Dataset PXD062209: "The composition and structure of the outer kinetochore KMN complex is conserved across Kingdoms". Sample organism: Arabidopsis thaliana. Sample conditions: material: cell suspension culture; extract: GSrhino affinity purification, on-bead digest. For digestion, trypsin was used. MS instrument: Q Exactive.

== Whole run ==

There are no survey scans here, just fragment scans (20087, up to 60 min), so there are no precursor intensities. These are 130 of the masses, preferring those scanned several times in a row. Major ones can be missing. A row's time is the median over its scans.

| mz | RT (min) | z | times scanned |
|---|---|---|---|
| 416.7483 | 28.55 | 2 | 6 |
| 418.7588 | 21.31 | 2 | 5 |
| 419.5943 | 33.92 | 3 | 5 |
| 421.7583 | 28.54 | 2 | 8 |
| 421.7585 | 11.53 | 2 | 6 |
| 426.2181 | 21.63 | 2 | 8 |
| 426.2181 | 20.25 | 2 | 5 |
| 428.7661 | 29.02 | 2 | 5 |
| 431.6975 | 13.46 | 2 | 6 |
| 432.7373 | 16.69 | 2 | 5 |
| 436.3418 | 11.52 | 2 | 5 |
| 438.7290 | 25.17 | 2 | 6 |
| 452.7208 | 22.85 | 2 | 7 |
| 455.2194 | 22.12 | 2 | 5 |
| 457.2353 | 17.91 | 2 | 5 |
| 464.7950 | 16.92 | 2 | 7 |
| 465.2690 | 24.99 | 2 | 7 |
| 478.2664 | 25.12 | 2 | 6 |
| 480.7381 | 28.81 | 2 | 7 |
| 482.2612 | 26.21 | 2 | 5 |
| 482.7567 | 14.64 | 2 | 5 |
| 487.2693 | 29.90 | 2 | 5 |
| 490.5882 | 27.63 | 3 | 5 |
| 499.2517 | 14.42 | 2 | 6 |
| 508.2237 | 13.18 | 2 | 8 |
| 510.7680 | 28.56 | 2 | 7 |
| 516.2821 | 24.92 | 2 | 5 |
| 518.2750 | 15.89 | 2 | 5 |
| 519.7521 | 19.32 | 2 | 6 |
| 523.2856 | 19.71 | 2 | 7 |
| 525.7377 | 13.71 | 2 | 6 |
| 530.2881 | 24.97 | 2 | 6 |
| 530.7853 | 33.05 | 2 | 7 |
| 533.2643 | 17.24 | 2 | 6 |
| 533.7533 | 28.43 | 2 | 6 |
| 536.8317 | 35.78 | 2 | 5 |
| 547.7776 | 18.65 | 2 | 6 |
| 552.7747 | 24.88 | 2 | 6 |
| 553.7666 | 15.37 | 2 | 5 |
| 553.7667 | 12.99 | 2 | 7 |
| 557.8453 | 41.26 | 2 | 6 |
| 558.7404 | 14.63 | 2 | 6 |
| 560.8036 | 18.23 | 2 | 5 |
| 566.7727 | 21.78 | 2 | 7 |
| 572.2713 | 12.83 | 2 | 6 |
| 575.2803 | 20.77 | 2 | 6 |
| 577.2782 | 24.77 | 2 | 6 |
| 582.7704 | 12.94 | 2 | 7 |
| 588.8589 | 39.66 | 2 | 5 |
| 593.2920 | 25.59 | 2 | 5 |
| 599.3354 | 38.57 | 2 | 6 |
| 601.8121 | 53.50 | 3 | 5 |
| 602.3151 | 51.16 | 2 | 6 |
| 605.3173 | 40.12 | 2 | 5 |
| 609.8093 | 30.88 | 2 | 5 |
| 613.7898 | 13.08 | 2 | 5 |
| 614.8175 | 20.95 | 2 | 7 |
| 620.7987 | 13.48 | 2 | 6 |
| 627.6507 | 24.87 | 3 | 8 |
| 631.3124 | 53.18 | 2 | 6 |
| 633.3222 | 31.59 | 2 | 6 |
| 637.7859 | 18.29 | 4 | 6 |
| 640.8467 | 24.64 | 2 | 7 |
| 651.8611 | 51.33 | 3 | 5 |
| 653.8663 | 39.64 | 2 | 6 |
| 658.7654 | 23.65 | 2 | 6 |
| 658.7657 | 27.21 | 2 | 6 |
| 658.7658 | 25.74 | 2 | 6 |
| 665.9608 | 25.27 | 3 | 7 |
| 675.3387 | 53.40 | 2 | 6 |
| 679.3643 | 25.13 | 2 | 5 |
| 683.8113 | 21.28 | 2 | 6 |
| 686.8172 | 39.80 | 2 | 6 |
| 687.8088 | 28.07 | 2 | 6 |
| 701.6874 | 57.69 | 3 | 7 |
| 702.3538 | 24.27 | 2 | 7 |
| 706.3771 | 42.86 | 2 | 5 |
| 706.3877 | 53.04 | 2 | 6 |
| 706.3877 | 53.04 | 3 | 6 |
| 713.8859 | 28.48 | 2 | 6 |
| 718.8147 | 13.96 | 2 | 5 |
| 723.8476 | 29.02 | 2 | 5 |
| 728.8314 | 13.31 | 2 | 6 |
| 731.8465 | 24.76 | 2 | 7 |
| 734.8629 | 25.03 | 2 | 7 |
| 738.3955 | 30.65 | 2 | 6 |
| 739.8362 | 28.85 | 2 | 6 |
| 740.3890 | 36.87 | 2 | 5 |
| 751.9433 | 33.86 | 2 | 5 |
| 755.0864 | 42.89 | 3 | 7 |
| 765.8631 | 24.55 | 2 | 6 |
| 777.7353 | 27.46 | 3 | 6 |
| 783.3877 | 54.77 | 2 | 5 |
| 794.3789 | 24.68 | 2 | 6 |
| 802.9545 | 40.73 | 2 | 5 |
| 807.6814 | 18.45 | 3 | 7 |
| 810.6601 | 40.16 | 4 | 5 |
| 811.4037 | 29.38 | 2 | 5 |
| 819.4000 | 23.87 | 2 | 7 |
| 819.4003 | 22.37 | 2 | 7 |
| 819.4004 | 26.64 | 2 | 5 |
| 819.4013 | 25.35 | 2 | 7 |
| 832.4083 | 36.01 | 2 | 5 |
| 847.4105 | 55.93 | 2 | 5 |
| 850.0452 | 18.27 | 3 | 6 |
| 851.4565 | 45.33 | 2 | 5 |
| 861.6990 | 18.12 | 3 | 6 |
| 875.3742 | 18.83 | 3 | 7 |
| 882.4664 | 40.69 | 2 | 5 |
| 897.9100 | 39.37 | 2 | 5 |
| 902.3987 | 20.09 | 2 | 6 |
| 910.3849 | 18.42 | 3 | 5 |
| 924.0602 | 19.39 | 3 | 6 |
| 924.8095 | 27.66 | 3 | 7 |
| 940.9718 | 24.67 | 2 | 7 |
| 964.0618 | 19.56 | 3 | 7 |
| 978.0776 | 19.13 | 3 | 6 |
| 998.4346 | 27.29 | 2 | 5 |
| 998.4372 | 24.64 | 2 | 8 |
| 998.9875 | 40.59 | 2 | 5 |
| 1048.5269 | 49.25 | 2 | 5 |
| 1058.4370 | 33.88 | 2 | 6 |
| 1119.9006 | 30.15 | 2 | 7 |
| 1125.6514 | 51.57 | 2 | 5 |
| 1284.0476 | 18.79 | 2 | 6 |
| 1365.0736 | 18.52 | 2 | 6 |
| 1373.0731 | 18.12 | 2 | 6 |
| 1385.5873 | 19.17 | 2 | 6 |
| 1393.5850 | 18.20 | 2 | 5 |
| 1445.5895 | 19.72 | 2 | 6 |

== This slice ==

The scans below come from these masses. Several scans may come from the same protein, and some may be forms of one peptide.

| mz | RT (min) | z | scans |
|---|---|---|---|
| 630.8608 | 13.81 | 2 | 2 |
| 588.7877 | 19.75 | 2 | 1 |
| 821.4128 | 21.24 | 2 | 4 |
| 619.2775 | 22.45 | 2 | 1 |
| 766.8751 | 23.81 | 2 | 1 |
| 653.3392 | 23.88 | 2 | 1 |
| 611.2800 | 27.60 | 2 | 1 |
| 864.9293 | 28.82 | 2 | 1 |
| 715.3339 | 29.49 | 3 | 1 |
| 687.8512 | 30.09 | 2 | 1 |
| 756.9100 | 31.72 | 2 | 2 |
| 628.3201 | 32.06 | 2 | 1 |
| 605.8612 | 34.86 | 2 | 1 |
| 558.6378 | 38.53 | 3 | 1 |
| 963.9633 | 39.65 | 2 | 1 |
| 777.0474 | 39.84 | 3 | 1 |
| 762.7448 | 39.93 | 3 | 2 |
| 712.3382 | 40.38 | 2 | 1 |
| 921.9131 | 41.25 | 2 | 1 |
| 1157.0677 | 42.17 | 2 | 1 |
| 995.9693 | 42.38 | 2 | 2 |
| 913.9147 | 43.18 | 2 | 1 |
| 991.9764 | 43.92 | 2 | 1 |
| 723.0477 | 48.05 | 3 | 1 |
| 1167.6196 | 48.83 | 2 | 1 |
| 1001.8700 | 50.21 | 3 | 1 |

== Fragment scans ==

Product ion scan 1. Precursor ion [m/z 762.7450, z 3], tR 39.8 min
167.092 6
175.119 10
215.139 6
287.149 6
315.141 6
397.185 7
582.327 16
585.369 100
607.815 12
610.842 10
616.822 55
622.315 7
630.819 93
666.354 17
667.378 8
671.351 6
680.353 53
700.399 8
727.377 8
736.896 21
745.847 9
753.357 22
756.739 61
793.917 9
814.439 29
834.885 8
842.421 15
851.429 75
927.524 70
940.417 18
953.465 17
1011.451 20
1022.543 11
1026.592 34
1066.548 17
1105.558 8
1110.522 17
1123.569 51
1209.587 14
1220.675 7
Peptide: ELVDRNPELGHVLNDPSILR (prob. 0.99)
Peak labels: y5 = 585.369; b11^2 = 630.819; b15^2 = 851.429; y8 = 927.524; precursor-H2O^3 = 756.739; b12^2 = 680.353; b10 = 1123.569; y9 = 1026.592; y7 = 814.439; b13^2 = 736.896; b8 = 953.465; b9 = 1066.548; y10^2 = 582.327; b15-H2O^2 = 842.421; y18^2 = 1022.543; y11^2 = 610.842; y1 = 175.119; b14^2 = 793.917; y6 = 700.399; b6 = 727.377; y12^2 = 667.378; b10-H2O = 1105.558; y11 = 1220.675; b12-H2O^2 = 671.351; a2 = 215.139

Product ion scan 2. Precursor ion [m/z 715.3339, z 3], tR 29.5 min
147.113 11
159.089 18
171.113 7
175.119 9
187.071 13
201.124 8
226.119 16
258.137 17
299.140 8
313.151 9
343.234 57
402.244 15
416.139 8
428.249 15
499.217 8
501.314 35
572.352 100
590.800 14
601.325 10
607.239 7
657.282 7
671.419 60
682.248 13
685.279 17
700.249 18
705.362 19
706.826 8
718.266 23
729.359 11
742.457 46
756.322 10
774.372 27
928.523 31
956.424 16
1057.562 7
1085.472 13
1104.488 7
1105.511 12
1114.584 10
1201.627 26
Peptide: GGEGDSSQPQSGEGEAVAVNIR (prob. 0.99)
Peak labels: y5 = 572.352; y6 = 671.419; y7 = 742.457; y4 = 501.314; y9 = 928.523; y12 = 1201.627; b8 = 718.266; y14-NH3^2 = 705.362; b8-H2O = 700.249; internal-QP = 226.119; y3 = 402.244; internal-GE = 187.071; y11 = 1114.584; y1 = 175.119; internal-SQP = 313.151; internal-PQSGE = 499.217; b5 = 416.139; y10 = 1057.562; internal-AV = 171.113

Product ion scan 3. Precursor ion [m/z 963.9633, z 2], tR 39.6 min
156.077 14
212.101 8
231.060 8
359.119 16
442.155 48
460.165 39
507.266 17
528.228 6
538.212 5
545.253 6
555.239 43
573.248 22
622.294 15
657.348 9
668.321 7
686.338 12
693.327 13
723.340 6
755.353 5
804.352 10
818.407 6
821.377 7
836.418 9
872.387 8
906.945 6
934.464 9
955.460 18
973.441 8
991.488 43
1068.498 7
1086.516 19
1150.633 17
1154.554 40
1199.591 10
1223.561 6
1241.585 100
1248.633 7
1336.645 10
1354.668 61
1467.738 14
Peptide: DDQTLLSYGLQADHTIH (prob. 0.99)
Peak labels: y11 = 1241.585; y12 = 1354.668; b4-H2O = 442.155; y9 = 991.488; b5-H2O = 555.239; y10 = 1154.554; b4 = 460.165; b5 = 573.248; y4 = 507.266; b3 = 359.119; y5 = 622.294; y13 = 1467.738; y1 = 156.077; y6 = 693.327; b6 = 686.338; y12-H2O = 1336.645; y7-NH3 = 804.352; y8 = 934.464; b2 = 231.060; b6-H2O = 668.321; y7 = 821.377; y11-H2O = 1223.561; a5 = 545.253; b7-H2O = 755.353

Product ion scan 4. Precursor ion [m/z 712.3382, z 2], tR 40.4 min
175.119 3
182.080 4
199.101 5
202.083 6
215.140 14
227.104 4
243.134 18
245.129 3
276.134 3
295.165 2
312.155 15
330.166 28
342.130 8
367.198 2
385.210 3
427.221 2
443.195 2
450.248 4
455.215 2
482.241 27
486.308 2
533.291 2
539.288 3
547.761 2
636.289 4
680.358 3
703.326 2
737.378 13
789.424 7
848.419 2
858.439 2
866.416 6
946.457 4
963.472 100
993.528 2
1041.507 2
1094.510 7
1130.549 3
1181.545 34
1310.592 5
Peptide: IESMPEGFNMLR (prob. 0.99)
Peak labels: y8 = 963.472; y10 = 1181.545; b3 = 330.166; y8^2 = 482.241; b2 = 243.134; b3-H2O = 312.155; a2 = 215.140; y6 = 737.378; y9 = 1094.510; y7 = 866.416; y11 = 1310.592; internal-PE = 227.104; y1 = 175.119; y5 = 680.358; y9^2 = 547.761; y4 = 533.291; b4-H2O = 443.195

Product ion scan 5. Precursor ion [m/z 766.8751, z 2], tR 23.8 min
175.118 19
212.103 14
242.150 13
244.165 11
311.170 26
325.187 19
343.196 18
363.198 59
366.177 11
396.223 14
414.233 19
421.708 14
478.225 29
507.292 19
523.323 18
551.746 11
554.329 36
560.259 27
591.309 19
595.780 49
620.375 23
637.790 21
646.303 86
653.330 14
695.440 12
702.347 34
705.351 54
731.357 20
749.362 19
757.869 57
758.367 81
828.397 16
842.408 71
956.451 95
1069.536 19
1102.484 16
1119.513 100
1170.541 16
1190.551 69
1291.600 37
Peptide: AGLTAYNHNLDTSR (prob. 0.99)
Peak labels: y9 = 1119.513; y8 = 956.451; y11^2 = 646.303; precursor-NH3^2 = 758.367; y7 = 842.408; y10 = 1190.551; y3 = 363.198; precursor-H2O^2 = 757.869; y6 = 705.351; y10^2 = 595.780; y11 = 1291.600; y4 = 478.225; y9^2 = 560.259; y11-NH3^2 = 637.790; y13^2 = 731.357; y5 = 591.309; b4-H2O = 325.187; b5 = 414.233; y1 = 175.118; b4 = 343.196; y9-NH3 = 1102.484; b8 = 828.397; b11 = 1170.541; b5-H2O = 396.223; y7^2 = 421.708; b3 = 242.150; y9-NH3^2 = 551.746

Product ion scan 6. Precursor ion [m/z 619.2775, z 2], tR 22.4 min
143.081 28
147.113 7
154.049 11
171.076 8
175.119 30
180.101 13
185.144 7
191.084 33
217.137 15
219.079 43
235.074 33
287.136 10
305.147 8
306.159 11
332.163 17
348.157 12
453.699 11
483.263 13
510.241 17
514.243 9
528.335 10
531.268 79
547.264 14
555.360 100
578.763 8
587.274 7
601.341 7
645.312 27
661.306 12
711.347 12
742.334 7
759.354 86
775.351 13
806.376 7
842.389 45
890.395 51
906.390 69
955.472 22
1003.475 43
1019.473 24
Peptide: SMIM(ox)NNPQMR (prob. 0.99)
Peak labels: y6 = 759.354; y4 = 531.268; y7 = 906.390; y7-CH4SO = 842.389; b2 = 219.079; a2 = 191.084; y1 = 175.119; y5 = 645.312; y8 = 1019.473; y8-CH4SO = 955.472; b3 = 332.163; y8^2 = 510.241; y2 = 306.159; y7^2 = 453.699; y4-NH3 = 514.243; precursor-CH4SO^2 = 587.274; y6-NH3 = 742.334

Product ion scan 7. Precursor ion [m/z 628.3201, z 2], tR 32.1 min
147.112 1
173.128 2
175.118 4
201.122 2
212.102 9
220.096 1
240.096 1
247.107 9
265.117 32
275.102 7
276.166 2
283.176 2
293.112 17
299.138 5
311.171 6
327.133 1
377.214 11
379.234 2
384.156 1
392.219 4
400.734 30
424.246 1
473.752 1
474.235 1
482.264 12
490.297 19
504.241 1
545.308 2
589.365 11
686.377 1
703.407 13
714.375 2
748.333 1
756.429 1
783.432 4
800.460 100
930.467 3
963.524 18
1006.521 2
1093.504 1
Peptide: EYYPNVITTR (prob. 0.99)
Peak labels: y7 = 800.460; a2 = 265.117; y7^2 = 400.734; y4 = 490.297; y8 = 963.524; b2 = 293.112; y6 = 703.407; y8^2 = 482.264; y5 = 589.365; y3 = 377.214; internal-PN = 212.102; b2-H2O = 275.102; internal-PNV = 311.171; internal-YY-CO = 299.138; y1 = 175.118; y7-NH3 = 783.432; y7-NH3^2 = 392.219; y2 = 276.166; internal-YY = 327.133; internal-YPNV = 474.235; b6-H2O = 748.333; y6-NH3 = 686.377; y8-NH3^2 = 473.752

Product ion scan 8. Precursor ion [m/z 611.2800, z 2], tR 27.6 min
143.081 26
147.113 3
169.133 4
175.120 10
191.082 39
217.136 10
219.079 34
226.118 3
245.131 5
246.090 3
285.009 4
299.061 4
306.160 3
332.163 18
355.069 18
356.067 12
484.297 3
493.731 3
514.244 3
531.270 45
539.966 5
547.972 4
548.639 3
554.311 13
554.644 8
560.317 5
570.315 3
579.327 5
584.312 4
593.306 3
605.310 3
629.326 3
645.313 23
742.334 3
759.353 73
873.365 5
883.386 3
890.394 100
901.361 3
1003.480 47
Against scan 6, this peptide measures about 16.00 Da lighter. Shared peaks include that scan's b2, b3, y1, y2, y4, y5 and y6. Moved by the same mass: scan 6's y7 to 890.394, y8 to 1003.480.
Peptide: SMIMNNPQMR (prob. 0.99)
Peak labels: y7 = 890.394; y6 = 759.353; y8 = 1003.480; y4 = 531.270; a2 = 191.082; b2 = 219.079; y5 = 645.313; b3 = 332.163; y1 = 175.120; internal-MI-CO = 217.136; internal-MI = 245.131; y7-NH3 = 873.365; y4-NH3 = 514.244; internal-PQ = 226.118; y2 = 306.160; y6-NH3 = 742.334; internal-MN = 246.090; y8-NH3^2 = 493.731

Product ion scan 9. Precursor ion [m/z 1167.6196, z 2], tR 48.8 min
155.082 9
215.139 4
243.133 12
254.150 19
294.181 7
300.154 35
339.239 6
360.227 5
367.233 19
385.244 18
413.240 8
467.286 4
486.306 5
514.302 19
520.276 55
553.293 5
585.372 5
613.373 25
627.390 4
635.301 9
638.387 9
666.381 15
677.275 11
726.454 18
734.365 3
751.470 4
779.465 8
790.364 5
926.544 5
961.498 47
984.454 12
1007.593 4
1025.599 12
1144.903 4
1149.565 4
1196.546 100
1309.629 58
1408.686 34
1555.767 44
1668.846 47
Peptide: LEGLPGVLFVLPDSYVDPEFK (prob. 0.99)
Peak labels: y10 = 1196.546; y11 = 1309.629; y4 = 520.276; y17^2 = 961.498; y14 = 1668.846; y13 = 1555.767; b3 = 300.154; y12 = 1408.686; internal-PGVLFV = 613.373; internal-LPGV = 367.233; internal-PGV = 254.150; internal-PGVLF = 514.302; a4 = 385.244; b7 = 666.381; b2 = 243.133; b10 = 1025.599; internal-PDSYVD = 677.275; internal-PG = 155.082; a7 = 638.387; y5 = 635.301; b4 = 413.240; b8 = 779.465; y2 = 294.181; internal-VLF = 360.227; a2 = 215.139; a8 = 751.470; b10-H2O = 1007.593; y6 = 734.365

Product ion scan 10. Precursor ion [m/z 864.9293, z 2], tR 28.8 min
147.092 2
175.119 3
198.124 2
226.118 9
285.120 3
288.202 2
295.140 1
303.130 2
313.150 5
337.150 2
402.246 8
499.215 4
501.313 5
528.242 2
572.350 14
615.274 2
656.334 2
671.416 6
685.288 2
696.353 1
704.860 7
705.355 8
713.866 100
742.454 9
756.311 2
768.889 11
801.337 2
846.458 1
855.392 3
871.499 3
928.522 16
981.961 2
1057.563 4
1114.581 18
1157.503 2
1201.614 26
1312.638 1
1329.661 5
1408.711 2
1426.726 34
Compared with scan 2, the neutral mass is about 415.14 Da lighter. The peaks in common include that scan's y4, y5, y6, y7, y9, y10, y11 and y12. Shifted by that mass: scan 2's b8 to 303.130 (b3 here).
Peptide: SSQPQSGEGEAVAVNIR (prob. 0.99)
Peak labels: y14^2 = 713.866; y14 = 1426.726; y12 = 1201.614; y11 = 1114.581; y9 = 928.522; y5 = 572.350; y15-H2O^2 = 768.889; y7 = 742.454; internal-QP = 226.118; y14-NH3^2 = 705.355; y3 = 402.246; y14-H2O^2 = 704.860; y6 = 671.416; y13 = 1329.661; y4 = 501.313; internal-SQP = 313.150; y10 = 1057.563; internal-PQSGE = 499.215; y8 = 871.499; b3-H2O = 285.120; y1 = 175.119; y14-H2O = 1408.711; y13-H2O^2 = 656.334; b8 = 801.337; b6 = 615.274; b12 = 1157.503; internal-QP-CO = 198.124; y2 = 288.202; b5 = 528.242; b3 = 303.130; internal-SQP-H2O = 295.140; y13-NH3 = 1312.638

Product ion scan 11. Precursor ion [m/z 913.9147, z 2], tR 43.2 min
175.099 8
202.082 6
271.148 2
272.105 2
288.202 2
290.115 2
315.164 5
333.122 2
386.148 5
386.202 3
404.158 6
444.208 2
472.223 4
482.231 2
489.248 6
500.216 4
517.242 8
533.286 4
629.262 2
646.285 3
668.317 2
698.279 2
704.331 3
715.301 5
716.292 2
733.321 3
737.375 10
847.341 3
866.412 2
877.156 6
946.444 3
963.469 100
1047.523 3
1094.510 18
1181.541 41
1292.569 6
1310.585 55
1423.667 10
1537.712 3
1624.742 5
Compared with scan 4, the neutral mass is about 403.15 Da heavier. The peaks in common include that scan's y4, y6, y7, y8, y9, y10 and y11. Shifted by that mass: that scan's b2 to 646.285 (b6 here), b3 to 733.321 (b7 here).
Peptide: AMSNIESMPEGFNMLR (prob. 0.99)
Peak labels: y8 = 963.469; y11 = 1310.585; y10 = 1181.541; y9 = 1094.510; y6 = 737.375; y12 = 1423.667; b5 = 517.242; y11-H2O = 1292.569; b4 = 404.158; internal-SN = 202.082; a5 = 489.248; internal-SNI = 315.164; y14 = 1624.742; b4-H2O = 386.148; b7-H2O = 715.301; b5-NH3 = 500.216; y4 = 533.286; y8-NH3 = 946.444; y13 = 1537.712; b7 = 733.321; b6 = 646.285; internal-SNIE = 444.208; b6-NH3 = 629.262; b3 = 290.115; y7 = 866.412; b3-H2O = 272.105; b7-NH3 = 716.292; internal-MSN = 333.122; y2 = 288.202

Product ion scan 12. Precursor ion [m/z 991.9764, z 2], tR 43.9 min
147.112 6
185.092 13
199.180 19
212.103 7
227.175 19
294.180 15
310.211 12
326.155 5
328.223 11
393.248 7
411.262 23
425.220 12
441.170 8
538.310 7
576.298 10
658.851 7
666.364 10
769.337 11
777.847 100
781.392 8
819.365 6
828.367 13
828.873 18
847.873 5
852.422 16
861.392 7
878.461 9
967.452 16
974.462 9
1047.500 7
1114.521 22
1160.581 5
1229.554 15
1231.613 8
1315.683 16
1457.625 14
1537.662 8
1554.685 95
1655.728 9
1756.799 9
Peptide: LLTTPNNDFDADQLMFK (prob. 0.99)
Peak labels: y13^2 = 777.847; y13 = 1554.685; b4-H2O = 411.262; y9 = 1114.521; b2 = 227.175; a2 = 199.180; y14^2+i = 828.873; y8 = 967.452; y7 = 852.422; y2 = 294.180; y10 = 1229.554; y12 = 1457.625; y14^2 = 828.367; y3 = 425.220; b3-H2O = 310.211; y13-NH3^2 = 769.337; b3 = 328.223; y5 = 666.364; y14 = 1655.728; y15 = 1756.799; y13-NH3 = 1537.662; internal-PNND = 441.170; y6 = 781.392; y4 = 538.310; internal-PN = 212.103; y14-H2O^2 = 819.365; y1 = 147.112

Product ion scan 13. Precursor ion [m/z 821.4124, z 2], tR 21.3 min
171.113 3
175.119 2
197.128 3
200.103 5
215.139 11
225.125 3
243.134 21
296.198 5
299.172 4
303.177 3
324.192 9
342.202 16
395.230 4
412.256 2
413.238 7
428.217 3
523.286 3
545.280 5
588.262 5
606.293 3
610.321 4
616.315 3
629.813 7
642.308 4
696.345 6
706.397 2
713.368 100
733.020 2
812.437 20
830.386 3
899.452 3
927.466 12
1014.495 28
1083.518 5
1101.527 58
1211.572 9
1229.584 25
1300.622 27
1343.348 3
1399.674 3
Peptide: ELVAQSSDVPANQQR (prob. 0.99)
Peak labels: y6 = 713.368; y10 = 1101.527; y9 = 1014.495; y12 = 1300.622; y11 = 1229.584; b2 = 243.134; y7 = 812.437; b3 = 342.202; y8 = 927.466; a2 = 215.139; b3-H2O = 324.192; b4 = 413.238; y6-NH3 = 696.345; y10-H2O = 1083.518; y4 = 545.280; internal-AQ = 200.103; internal-VAQ = 299.172; b4-H2O = 395.230; y12-NH3^2 = 642.308; b6-H2O = 610.321; y2 = 303.177; b5-H2O = 523.286; b2-H2O = 225.125; internal-VA = 171.113; internal-VP = 197.128; y11-H2O^2 = 606.293; b8 = 830.386; y5 = 616.315; y1 = 175.119; internal-LVAQ = 412.256

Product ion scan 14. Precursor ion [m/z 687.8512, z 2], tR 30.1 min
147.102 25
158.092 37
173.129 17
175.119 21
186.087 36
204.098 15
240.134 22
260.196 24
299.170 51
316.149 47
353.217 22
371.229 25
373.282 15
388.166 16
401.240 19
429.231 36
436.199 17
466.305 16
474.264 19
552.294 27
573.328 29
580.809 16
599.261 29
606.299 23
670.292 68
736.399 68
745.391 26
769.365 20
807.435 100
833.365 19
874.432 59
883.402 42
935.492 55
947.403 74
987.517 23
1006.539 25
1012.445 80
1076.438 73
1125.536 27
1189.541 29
Peptide: VDGPAQAYVVEAR (prob. 0.99)
Peak labels: y7 = 807.435; y6 = 736.399; y8 = 935.492; y1-NH3 = 158.092; y5 = 573.328; y10^2 = 552.294; y9 = 1006.539; y1 = 175.119; y4 = 474.264; y11^2 = 580.809
Another precursor seems to contribute: NALENYAYNM(ox)R [z=2] - b2 = 186.087; b3 = 299.170; y3 = 436.199; y4 = 599.261; y5 = 670.292; y6 = 833.365; y7 = 947.403; y8 = 1076.438

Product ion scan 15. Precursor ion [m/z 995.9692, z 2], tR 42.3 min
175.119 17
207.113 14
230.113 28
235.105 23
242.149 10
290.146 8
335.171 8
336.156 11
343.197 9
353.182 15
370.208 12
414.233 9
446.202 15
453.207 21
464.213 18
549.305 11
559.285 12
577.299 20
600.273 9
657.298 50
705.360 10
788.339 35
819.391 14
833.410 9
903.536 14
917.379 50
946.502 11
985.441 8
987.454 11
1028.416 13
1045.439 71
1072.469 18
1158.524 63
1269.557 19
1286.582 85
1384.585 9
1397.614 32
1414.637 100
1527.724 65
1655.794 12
Peptide: YATQLQQLQEMGFYDR (prob. 0.99)
Peak labels: y11 = 1414.637; y10 = 1286.582; y8 = 1045.439; y12 = 1527.724; y9 = 1158.524; y5 = 657.298; y7 = 917.379; y6 = 788.339; y11-NH3 = 1397.614; internal-TQ = 230.113; b2 = 235.105; y3 = 453.207; b5 = 577.299; y10-NH3 = 1269.557; b4 = 464.213; y1 = 175.119; b4-H2O = 446.202; a2 = 207.113; y13-H2O^2 = 819.391; y8-NH3 = 1028.416; b5-H2O = 559.285; y13 = 1655.794; internal-QLQ = 370.208; b3 = 336.156; a5 = 549.305; b8 = 946.502; precursor-NH3^2 = 987.454; b6 = 705.360; internal-QL = 242.149; b7 = 833.410; y4 = 600.273; internal-ATQL = 414.233; internal-TQL = 343.197; y2 = 290.146

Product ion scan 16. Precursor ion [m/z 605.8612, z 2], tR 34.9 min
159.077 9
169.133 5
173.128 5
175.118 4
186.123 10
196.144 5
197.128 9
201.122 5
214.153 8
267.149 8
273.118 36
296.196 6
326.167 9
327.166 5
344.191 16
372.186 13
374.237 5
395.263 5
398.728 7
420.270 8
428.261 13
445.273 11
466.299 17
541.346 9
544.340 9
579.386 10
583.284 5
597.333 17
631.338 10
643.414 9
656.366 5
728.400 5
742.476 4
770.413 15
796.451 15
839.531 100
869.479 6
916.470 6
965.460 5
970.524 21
Peptide: SANVPVVVAINK (prob. 0.99)
Peak labels: y8 = 839.531; b3 = 273.118; internal-PVVVA = 466.299; a4 = 344.191; b4 = 372.186; y4 = 445.273; internal-PVVVAI = 579.386; b2 = 159.077; internal-VP = 197.128; y5 = 544.340; y6 = 643.414; y8^2 = 420.270; internal-VPV = 296.196; internal-VPVV = 395.263; y3 = 374.237; internal-VP-CO = 169.133; y7 = 742.476

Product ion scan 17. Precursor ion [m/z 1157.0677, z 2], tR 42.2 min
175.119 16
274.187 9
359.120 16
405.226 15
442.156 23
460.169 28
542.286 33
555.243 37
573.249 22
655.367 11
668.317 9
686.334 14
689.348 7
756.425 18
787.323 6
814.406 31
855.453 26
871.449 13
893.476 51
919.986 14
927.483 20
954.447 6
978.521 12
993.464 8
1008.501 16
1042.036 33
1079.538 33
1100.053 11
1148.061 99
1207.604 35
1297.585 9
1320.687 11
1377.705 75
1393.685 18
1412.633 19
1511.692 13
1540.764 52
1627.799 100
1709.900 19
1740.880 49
Relative to scan 3, the neutral mass is about 386.21 Da heavier. The peaks in common include scan 3's b3, b4, b5 and b6. Shifted by that mass: scan 3's y1 to 542.286 (y4 here), y4 to 893.476 (y7 here), y5 to 1008.501 (y8 here), y6 to 1079.538 (y9 here), y7 to 1207.604 (y10 here).
Peptide: DDQTLLSYGLQADHTIHMVR (prob. 0.99)
Peak labels: y14 = 1627.799; precursor-H2O^2 = 1148.061; y12 = 1377.705; y13 = 1540.764; y7 = 893.476; y15 = 1740.880; b5-H2O = 555.243; y10 = 1207.604; y18^2 = 1042.036; y4 = 542.286; y9 = 1079.538; y14^2 = 814.406; b4 = 460.169; b4-H2O = 442.156; b5 = 573.249; y16^2 = 927.483; y6 = 756.425; y1 = 175.119; y8 = 1008.501; b3 = 359.120; y3 = 405.226; b6 = 686.334; y11 = 1320.687; y5 = 655.367; b6-H2O = 668.317; y2 = 274.187; y12^2 = 689.348

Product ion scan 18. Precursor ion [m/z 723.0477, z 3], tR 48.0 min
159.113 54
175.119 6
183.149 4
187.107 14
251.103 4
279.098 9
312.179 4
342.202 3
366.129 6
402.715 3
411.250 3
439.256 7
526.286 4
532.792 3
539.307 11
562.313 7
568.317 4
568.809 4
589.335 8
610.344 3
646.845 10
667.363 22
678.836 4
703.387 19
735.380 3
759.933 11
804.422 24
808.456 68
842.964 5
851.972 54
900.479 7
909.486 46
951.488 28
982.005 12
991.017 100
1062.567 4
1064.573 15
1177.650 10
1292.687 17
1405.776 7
Peptide: SVYDSPLLDLLFHGAQVHR (prob. 0.99)
Peak labels: y17^2 = 991.017; y14^2 = 808.456; y15^2 = 851.972; a2 = 159.113; y16^2 = 909.486; y8 = 951.488; y7 = 804.422; y6 = 667.363; y12^2 = 703.387; y11 = 1292.687; y9 = 1064.573; b2 = 187.107; y17-H2O^2 = 982.005; y4 = 539.307; y13^2 = 759.933; y11^2 = 646.845; y10 = 1177.650; internal-YD = 279.098; y10^2 = 589.335; y16-H2O^2 = 900.479; internal-PLLD = 439.256; y12 = 1405.776; internal-YDS = 366.129; y1 = 175.119; y15-H2O^2 = 842.964; y2 = 312.179; internal-YD-CO = 251.103; y3 = 411.250; y5 = 610.344; y9^2 = 532.792; internal-LLD = 342.202; y7^2 = 402.715

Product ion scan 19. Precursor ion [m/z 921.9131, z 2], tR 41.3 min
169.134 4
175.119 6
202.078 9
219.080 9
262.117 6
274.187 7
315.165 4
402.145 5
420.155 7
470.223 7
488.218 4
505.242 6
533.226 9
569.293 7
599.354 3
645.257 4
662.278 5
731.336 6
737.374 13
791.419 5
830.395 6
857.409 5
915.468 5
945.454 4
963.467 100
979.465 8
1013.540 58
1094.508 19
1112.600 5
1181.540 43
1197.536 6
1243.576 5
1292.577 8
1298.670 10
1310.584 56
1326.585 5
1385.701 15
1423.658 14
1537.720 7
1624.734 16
Compared with scan 11, this peptide measures about 16.00 Da heavier. Recurring here: scan 11's y6, y8, y9, y10, y11, y12, y13 and y14. Moved by the same mass: scan 11's b4 to 420.155, b6 to 662.278.
Peptide: AM(ox)SNIESMPEGFNMLR (prob. 0.99)
Peak labels: y8 = 963.467; y11 = 1310.584; y10 = 1181.540; y9 = 1094.508; y14 = 1624.734; y12 = 1423.658; y6 = 737.374; b2 = 219.080; y11-H2O = 1292.577; y13 = 1537.720; b4 = 420.155; internal-FN = 262.117; y1 = 175.119; b4-H2O = 402.145; b6 = 662.278; internal-SNI = 315.165; y8-H2O = 945.454; b6-NH3 = 645.257

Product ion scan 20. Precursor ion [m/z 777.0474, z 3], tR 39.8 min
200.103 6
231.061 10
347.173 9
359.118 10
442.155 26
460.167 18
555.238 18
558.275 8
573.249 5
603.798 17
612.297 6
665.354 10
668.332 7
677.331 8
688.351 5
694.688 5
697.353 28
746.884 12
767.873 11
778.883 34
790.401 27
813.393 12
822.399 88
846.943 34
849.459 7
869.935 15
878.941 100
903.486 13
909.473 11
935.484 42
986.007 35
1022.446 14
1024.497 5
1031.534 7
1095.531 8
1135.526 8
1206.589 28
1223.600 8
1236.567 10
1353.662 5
Compared with scan 17, this peptide measures about 16.00 Da heavier. The peaks in common include scan 17's b3, b4 and b5. Shifted by that mass: that scan's y4 to 558.275, y7 to 909.473, y8 to 1024.497, y9 to 1095.531, y10 to 1223.600.
Peptide: DDQTLLSYGLQADHTIHM(ox)VR (prob. 0.99)
Peak labels: y15^2 = 878.941; y14^2 = 822.399; y16^2 = 935.484; y17^2 = 986.007; y13^2 = 778.883; y15-CH4SO^2 = 846.943; y12^2 = 697.353; y14-CH4SO^2 = 790.401; b4-H2O = 442.155; b5-H2O = 555.238; b4 = 460.167; y15-H2O^2 = 869.935; y16-CH4SO^2 = 903.486; y14-H2O^2 = 813.393; y13-CH4SO^2 = 746.884; y7 = 909.473; b3 = 359.118; y12-CH4SO^2 = 665.354; b2 = 231.061; y4 = 558.275; y9 = 1095.531; y10 = 1223.600; y9-CH4SO = 1031.534; y10^2 = 612.297; internal-QA = 200.103; y12-H2O^2 = 688.351; y8 = 1024.497; b5 = 573.249

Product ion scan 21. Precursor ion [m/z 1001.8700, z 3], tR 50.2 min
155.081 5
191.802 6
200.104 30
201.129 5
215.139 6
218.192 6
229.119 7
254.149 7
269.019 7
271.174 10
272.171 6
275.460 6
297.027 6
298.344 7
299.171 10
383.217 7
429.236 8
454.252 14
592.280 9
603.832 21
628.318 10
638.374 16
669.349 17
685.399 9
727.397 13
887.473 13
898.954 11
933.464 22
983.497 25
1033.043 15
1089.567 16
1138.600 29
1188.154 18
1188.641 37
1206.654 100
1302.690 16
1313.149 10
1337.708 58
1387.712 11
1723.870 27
Peptide: GAAVTDIVVLVVAADDGVMPQTLEAIAHAR isolated at M+1 (prob. 0.90)
Peak labels: y11 = 1206.654; y12 = 1337.708; y11-H2O = 1188.641; b3 = 200.104; y22^2 = 1138.600; y16 = 1723.870; y18^2 = 933.464; y11^2 = 603.832; y23^2 = 1188.154; y12^2 = 669.349; y6 = 638.374; y4 = 454.252; b8 = 727.397; b4 = 299.171; b7 = 628.318; a4 = 271.174; internal-VTDI = 429.236; y3 = 383.217; internal-DI = 229.119; internal-TL = 215.139

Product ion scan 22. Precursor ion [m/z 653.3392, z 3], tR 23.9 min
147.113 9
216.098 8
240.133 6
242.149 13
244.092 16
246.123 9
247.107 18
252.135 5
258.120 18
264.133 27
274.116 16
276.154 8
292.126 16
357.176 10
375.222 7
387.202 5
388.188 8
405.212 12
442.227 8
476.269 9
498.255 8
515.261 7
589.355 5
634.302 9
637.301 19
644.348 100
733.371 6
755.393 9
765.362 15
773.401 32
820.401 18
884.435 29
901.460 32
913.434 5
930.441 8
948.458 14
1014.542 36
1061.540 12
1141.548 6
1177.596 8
Peptide: unassigned
Seems to contain ions of: NELQSVEAESAK [z=2] - y1 = 147.113; b2 = 244.092; b3 = 357.176; y6 = 634.302; y7 = 733.371; y8 = 820.401; y9 = 948.458

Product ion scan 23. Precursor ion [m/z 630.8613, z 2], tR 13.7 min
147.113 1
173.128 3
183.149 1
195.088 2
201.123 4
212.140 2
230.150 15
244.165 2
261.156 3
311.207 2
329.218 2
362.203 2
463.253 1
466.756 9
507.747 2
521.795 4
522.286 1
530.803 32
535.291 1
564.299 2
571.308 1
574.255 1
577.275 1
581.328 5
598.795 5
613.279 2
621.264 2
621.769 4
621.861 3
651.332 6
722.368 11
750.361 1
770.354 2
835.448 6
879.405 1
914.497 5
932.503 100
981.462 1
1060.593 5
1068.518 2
Peptide: VTKPLASTTTGGK (prob. 0.99)
Peak labels: y10 = 932.503; y11^2 = 530.803; internal-TK = 230.150; y8 = 722.368; y10^2 = 466.756; y7 = 651.332; y9 = 835.448; y10-H2O = 914.497; y12^2 = 581.328; y11 = 1060.593; y11-H2O^2 = 521.795; b2 = 201.123; a2 = 173.128; y3 = 261.156; precursor-H2O^2 = 621.861; internal-TK-H2O = 212.140; y6 = 564.299; y4 = 362.203; b3-H2O = 311.207; b3 = 329.218; y5 = 463.253; y1 = 147.113; y11-NH3^2 = 522.286; internal-PLASTT = 571.308

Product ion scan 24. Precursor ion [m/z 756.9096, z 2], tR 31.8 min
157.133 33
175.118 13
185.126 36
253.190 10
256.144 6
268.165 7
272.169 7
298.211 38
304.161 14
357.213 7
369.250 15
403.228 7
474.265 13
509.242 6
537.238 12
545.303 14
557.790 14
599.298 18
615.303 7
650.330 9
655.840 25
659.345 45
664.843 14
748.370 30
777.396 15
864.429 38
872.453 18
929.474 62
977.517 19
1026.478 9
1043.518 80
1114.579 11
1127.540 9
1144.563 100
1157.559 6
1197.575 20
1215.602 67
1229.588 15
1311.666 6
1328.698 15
Peptide: ALLATNGNVNAAVER (prob. 0.99)
Peak labels: y11 = 1144.563; y10 = 1043.518; y12 = 1215.602; y9 = 929.474; y6 = 659.345; b3 = 298.211; b2 = 185.126; a2 = 157.133; y13-H2O^2 = 655.840; y8 = 872.453; y12-H2O^2 = 599.298; y13 = 1328.698; b4 = 369.250; y13^2 = 664.843; y2 = 304.161; y5 = 545.303; y4 = 474.265; y1 = 175.118; y11-NH3 = 1127.540; y3 = 403.228; y13-NH3 = 1311.666

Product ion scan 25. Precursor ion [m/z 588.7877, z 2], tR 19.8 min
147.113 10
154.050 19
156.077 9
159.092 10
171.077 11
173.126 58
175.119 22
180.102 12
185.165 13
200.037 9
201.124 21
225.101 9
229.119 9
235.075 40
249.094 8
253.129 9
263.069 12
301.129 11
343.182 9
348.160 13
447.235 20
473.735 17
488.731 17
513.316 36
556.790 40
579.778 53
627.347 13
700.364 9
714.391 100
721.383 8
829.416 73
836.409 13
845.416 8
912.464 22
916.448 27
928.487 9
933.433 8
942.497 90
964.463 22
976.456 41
Peptide: SM(ox)LDSNPQLR (prob. 0.99)
Peak labels: y6 = 714.391; y8 = 942.497; y7 = 829.416; precursor-H2O^2 = 579.778; b2 = 235.075; precursor-CH4SO^2 = 556.790; y4 = 513.316; y1 = 175.119; internal-LD-CO = 201.124; b3 = 348.160; y5 = 627.347; b2-CH4SO = 171.077; internal-LD = 229.119

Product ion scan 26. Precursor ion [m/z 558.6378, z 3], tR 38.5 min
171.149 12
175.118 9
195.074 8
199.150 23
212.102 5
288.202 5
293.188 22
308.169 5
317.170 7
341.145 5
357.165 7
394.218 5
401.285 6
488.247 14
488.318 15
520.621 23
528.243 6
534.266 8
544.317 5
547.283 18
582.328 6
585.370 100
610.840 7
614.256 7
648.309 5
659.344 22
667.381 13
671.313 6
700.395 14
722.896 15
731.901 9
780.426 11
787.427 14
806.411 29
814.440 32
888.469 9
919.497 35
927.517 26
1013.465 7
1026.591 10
Against scan 1, this peptide measures about 612.32 Da lighter. Shared peaks include that scan's y5, y6, y7, y8, y9, y10^2, y11^2 and y12^2. Moved by the same mass: scan 1's b8 to 341.145 (b3 here).
Peptide: NPELGHVLNDPSILR (prob. 0.99)
Peak labels: y5 = 585.370; y7 = 814.440; y8 = 927.517; y14^3 = 520.621; y5^2 = 293.188; y4 = 488.318; y13-H2O^2 = 722.896; y6 = 700.395; y12^2 = 667.381; y14^2 = 780.426; y9 = 1026.591; y13^2 = 731.901; y1 = 175.118; b2-NH3 = 195.074; internal-PELGH = 534.266; y11^2 = 610.840; y3 = 401.285; y10^2 = 582.328; b6 = 648.309; b3 = 341.145; b2 = 212.102; internal-LGH = 308.169; y2 = 288.202
Another precursor seems to contribute: VVIFDLQQR [z=2] - y4 = 544.317; y5 = 659.344; y6 = 806.411; y7 = 919.497

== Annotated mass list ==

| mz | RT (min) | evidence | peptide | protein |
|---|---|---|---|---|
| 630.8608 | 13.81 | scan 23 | VTKPLASTTTGGK | hypothetical protein (A0A7G2DTN6) |
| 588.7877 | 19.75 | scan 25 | SM(ox)LDSNPQLR | DSK2B |
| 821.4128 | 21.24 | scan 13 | ELVAQSSDVPANQQR | DSK2B |
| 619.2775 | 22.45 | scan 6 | SMIM(ox)NNPQMR | DSK2B (or a close relative) |
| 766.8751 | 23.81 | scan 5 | AGLTAYNHNLDTSR | BIO2 |
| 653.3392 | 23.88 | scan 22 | unknown | - |
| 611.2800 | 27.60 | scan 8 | SMIMNNPQMR | DSK2B (or a close relative) |
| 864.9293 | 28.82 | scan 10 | SSQPQSGEGEAVAVNIR | DSK2B |
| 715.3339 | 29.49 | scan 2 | GGEGDSSQPQSGEGEAVAVNIR | DSK2B |
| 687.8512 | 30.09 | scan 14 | VDGPAQAYVVEAR | Translation initiation factor IF-2, mitochondrial (Q67ZW2) |
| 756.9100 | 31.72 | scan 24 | ALLATNGNVNAAVER | DSK2B (or a close relative) |
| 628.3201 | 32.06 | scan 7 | EYYPNVITTR | BIO2 |
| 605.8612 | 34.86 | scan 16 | SANVPVVVAINK | Translation initiation factor IF-2, mitochondrial (Q67ZW2) |
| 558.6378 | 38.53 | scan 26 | NPELGHVLNDPSILR | DSK2B (or a close relative) |
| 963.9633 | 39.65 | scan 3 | DDQTLLSYGLQADHTIH | DSK2B |
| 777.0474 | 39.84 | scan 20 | DDQTLLSYGLQADHTIHM(ox)VR | DSK2B |
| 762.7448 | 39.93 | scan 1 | ELVDRNPELGHVLNDPSILR | DSK2B (or a close relative) |
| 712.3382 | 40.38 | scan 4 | IESMPEGFNMLR | DSK2B (or a close relative) |
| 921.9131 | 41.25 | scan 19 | AM(ox)SNIESMPEGFNMLR | DSK2B (or a close relative) |
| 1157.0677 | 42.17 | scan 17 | DDQTLLSYGLQADHTIHMVR | DSK2B |
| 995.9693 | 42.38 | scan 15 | YATQLQQLQEMGFYDR | DSK2B |
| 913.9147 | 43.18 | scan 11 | AMSNIESMPEGFNMLR | DSK2B (or a close relative) |
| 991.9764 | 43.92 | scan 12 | LLTTPNNDFDADQLMFK | BIO2 |
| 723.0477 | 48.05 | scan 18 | SVYDSPLLDLLFHGAQVHR | BIO2 |
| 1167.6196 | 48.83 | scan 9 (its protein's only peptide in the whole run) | LEGLPGVLFVLPDSYVDPEFK | MORF6 (rests on one peptide) |
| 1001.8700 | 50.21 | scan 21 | GAAVTDIVVLVVAADDGVMPQTLEAIAHAR isolated at M+1 | Translation initiation factor IF-2, mitochondrial (Q67ZW2) |

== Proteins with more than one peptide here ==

- Scans 1, 2, 3, 4, 6, 8, 10, 11, 13, 15, 17, 19, 20, 24, 25 and 26: 13 peptides of Ubiquitin domain-containing protein DSK2b (DSK2B, Q9SII8). These scans cover residues 2-23, 45-59, 69-88, 192-221, 243-258, 419-428, 509-524 and 530-544 of its 551 residues. 6 of the peptides could also come from a close relative.
- Scans 5, 7, 12 and 18: 4 peptides of Biotin synthase, mitochondrial (BIO2, P54967). These scans cover residues 55-73, 188-211 and 333-349 of its 378 residues.
- Scans 14, 16 and 21: 3 peptides of Translation initiation factor IF-2, mitochondrial (At4g11160, Q67ZW2). These scans cover residues 288-329 and 391-403 of its 743 residues.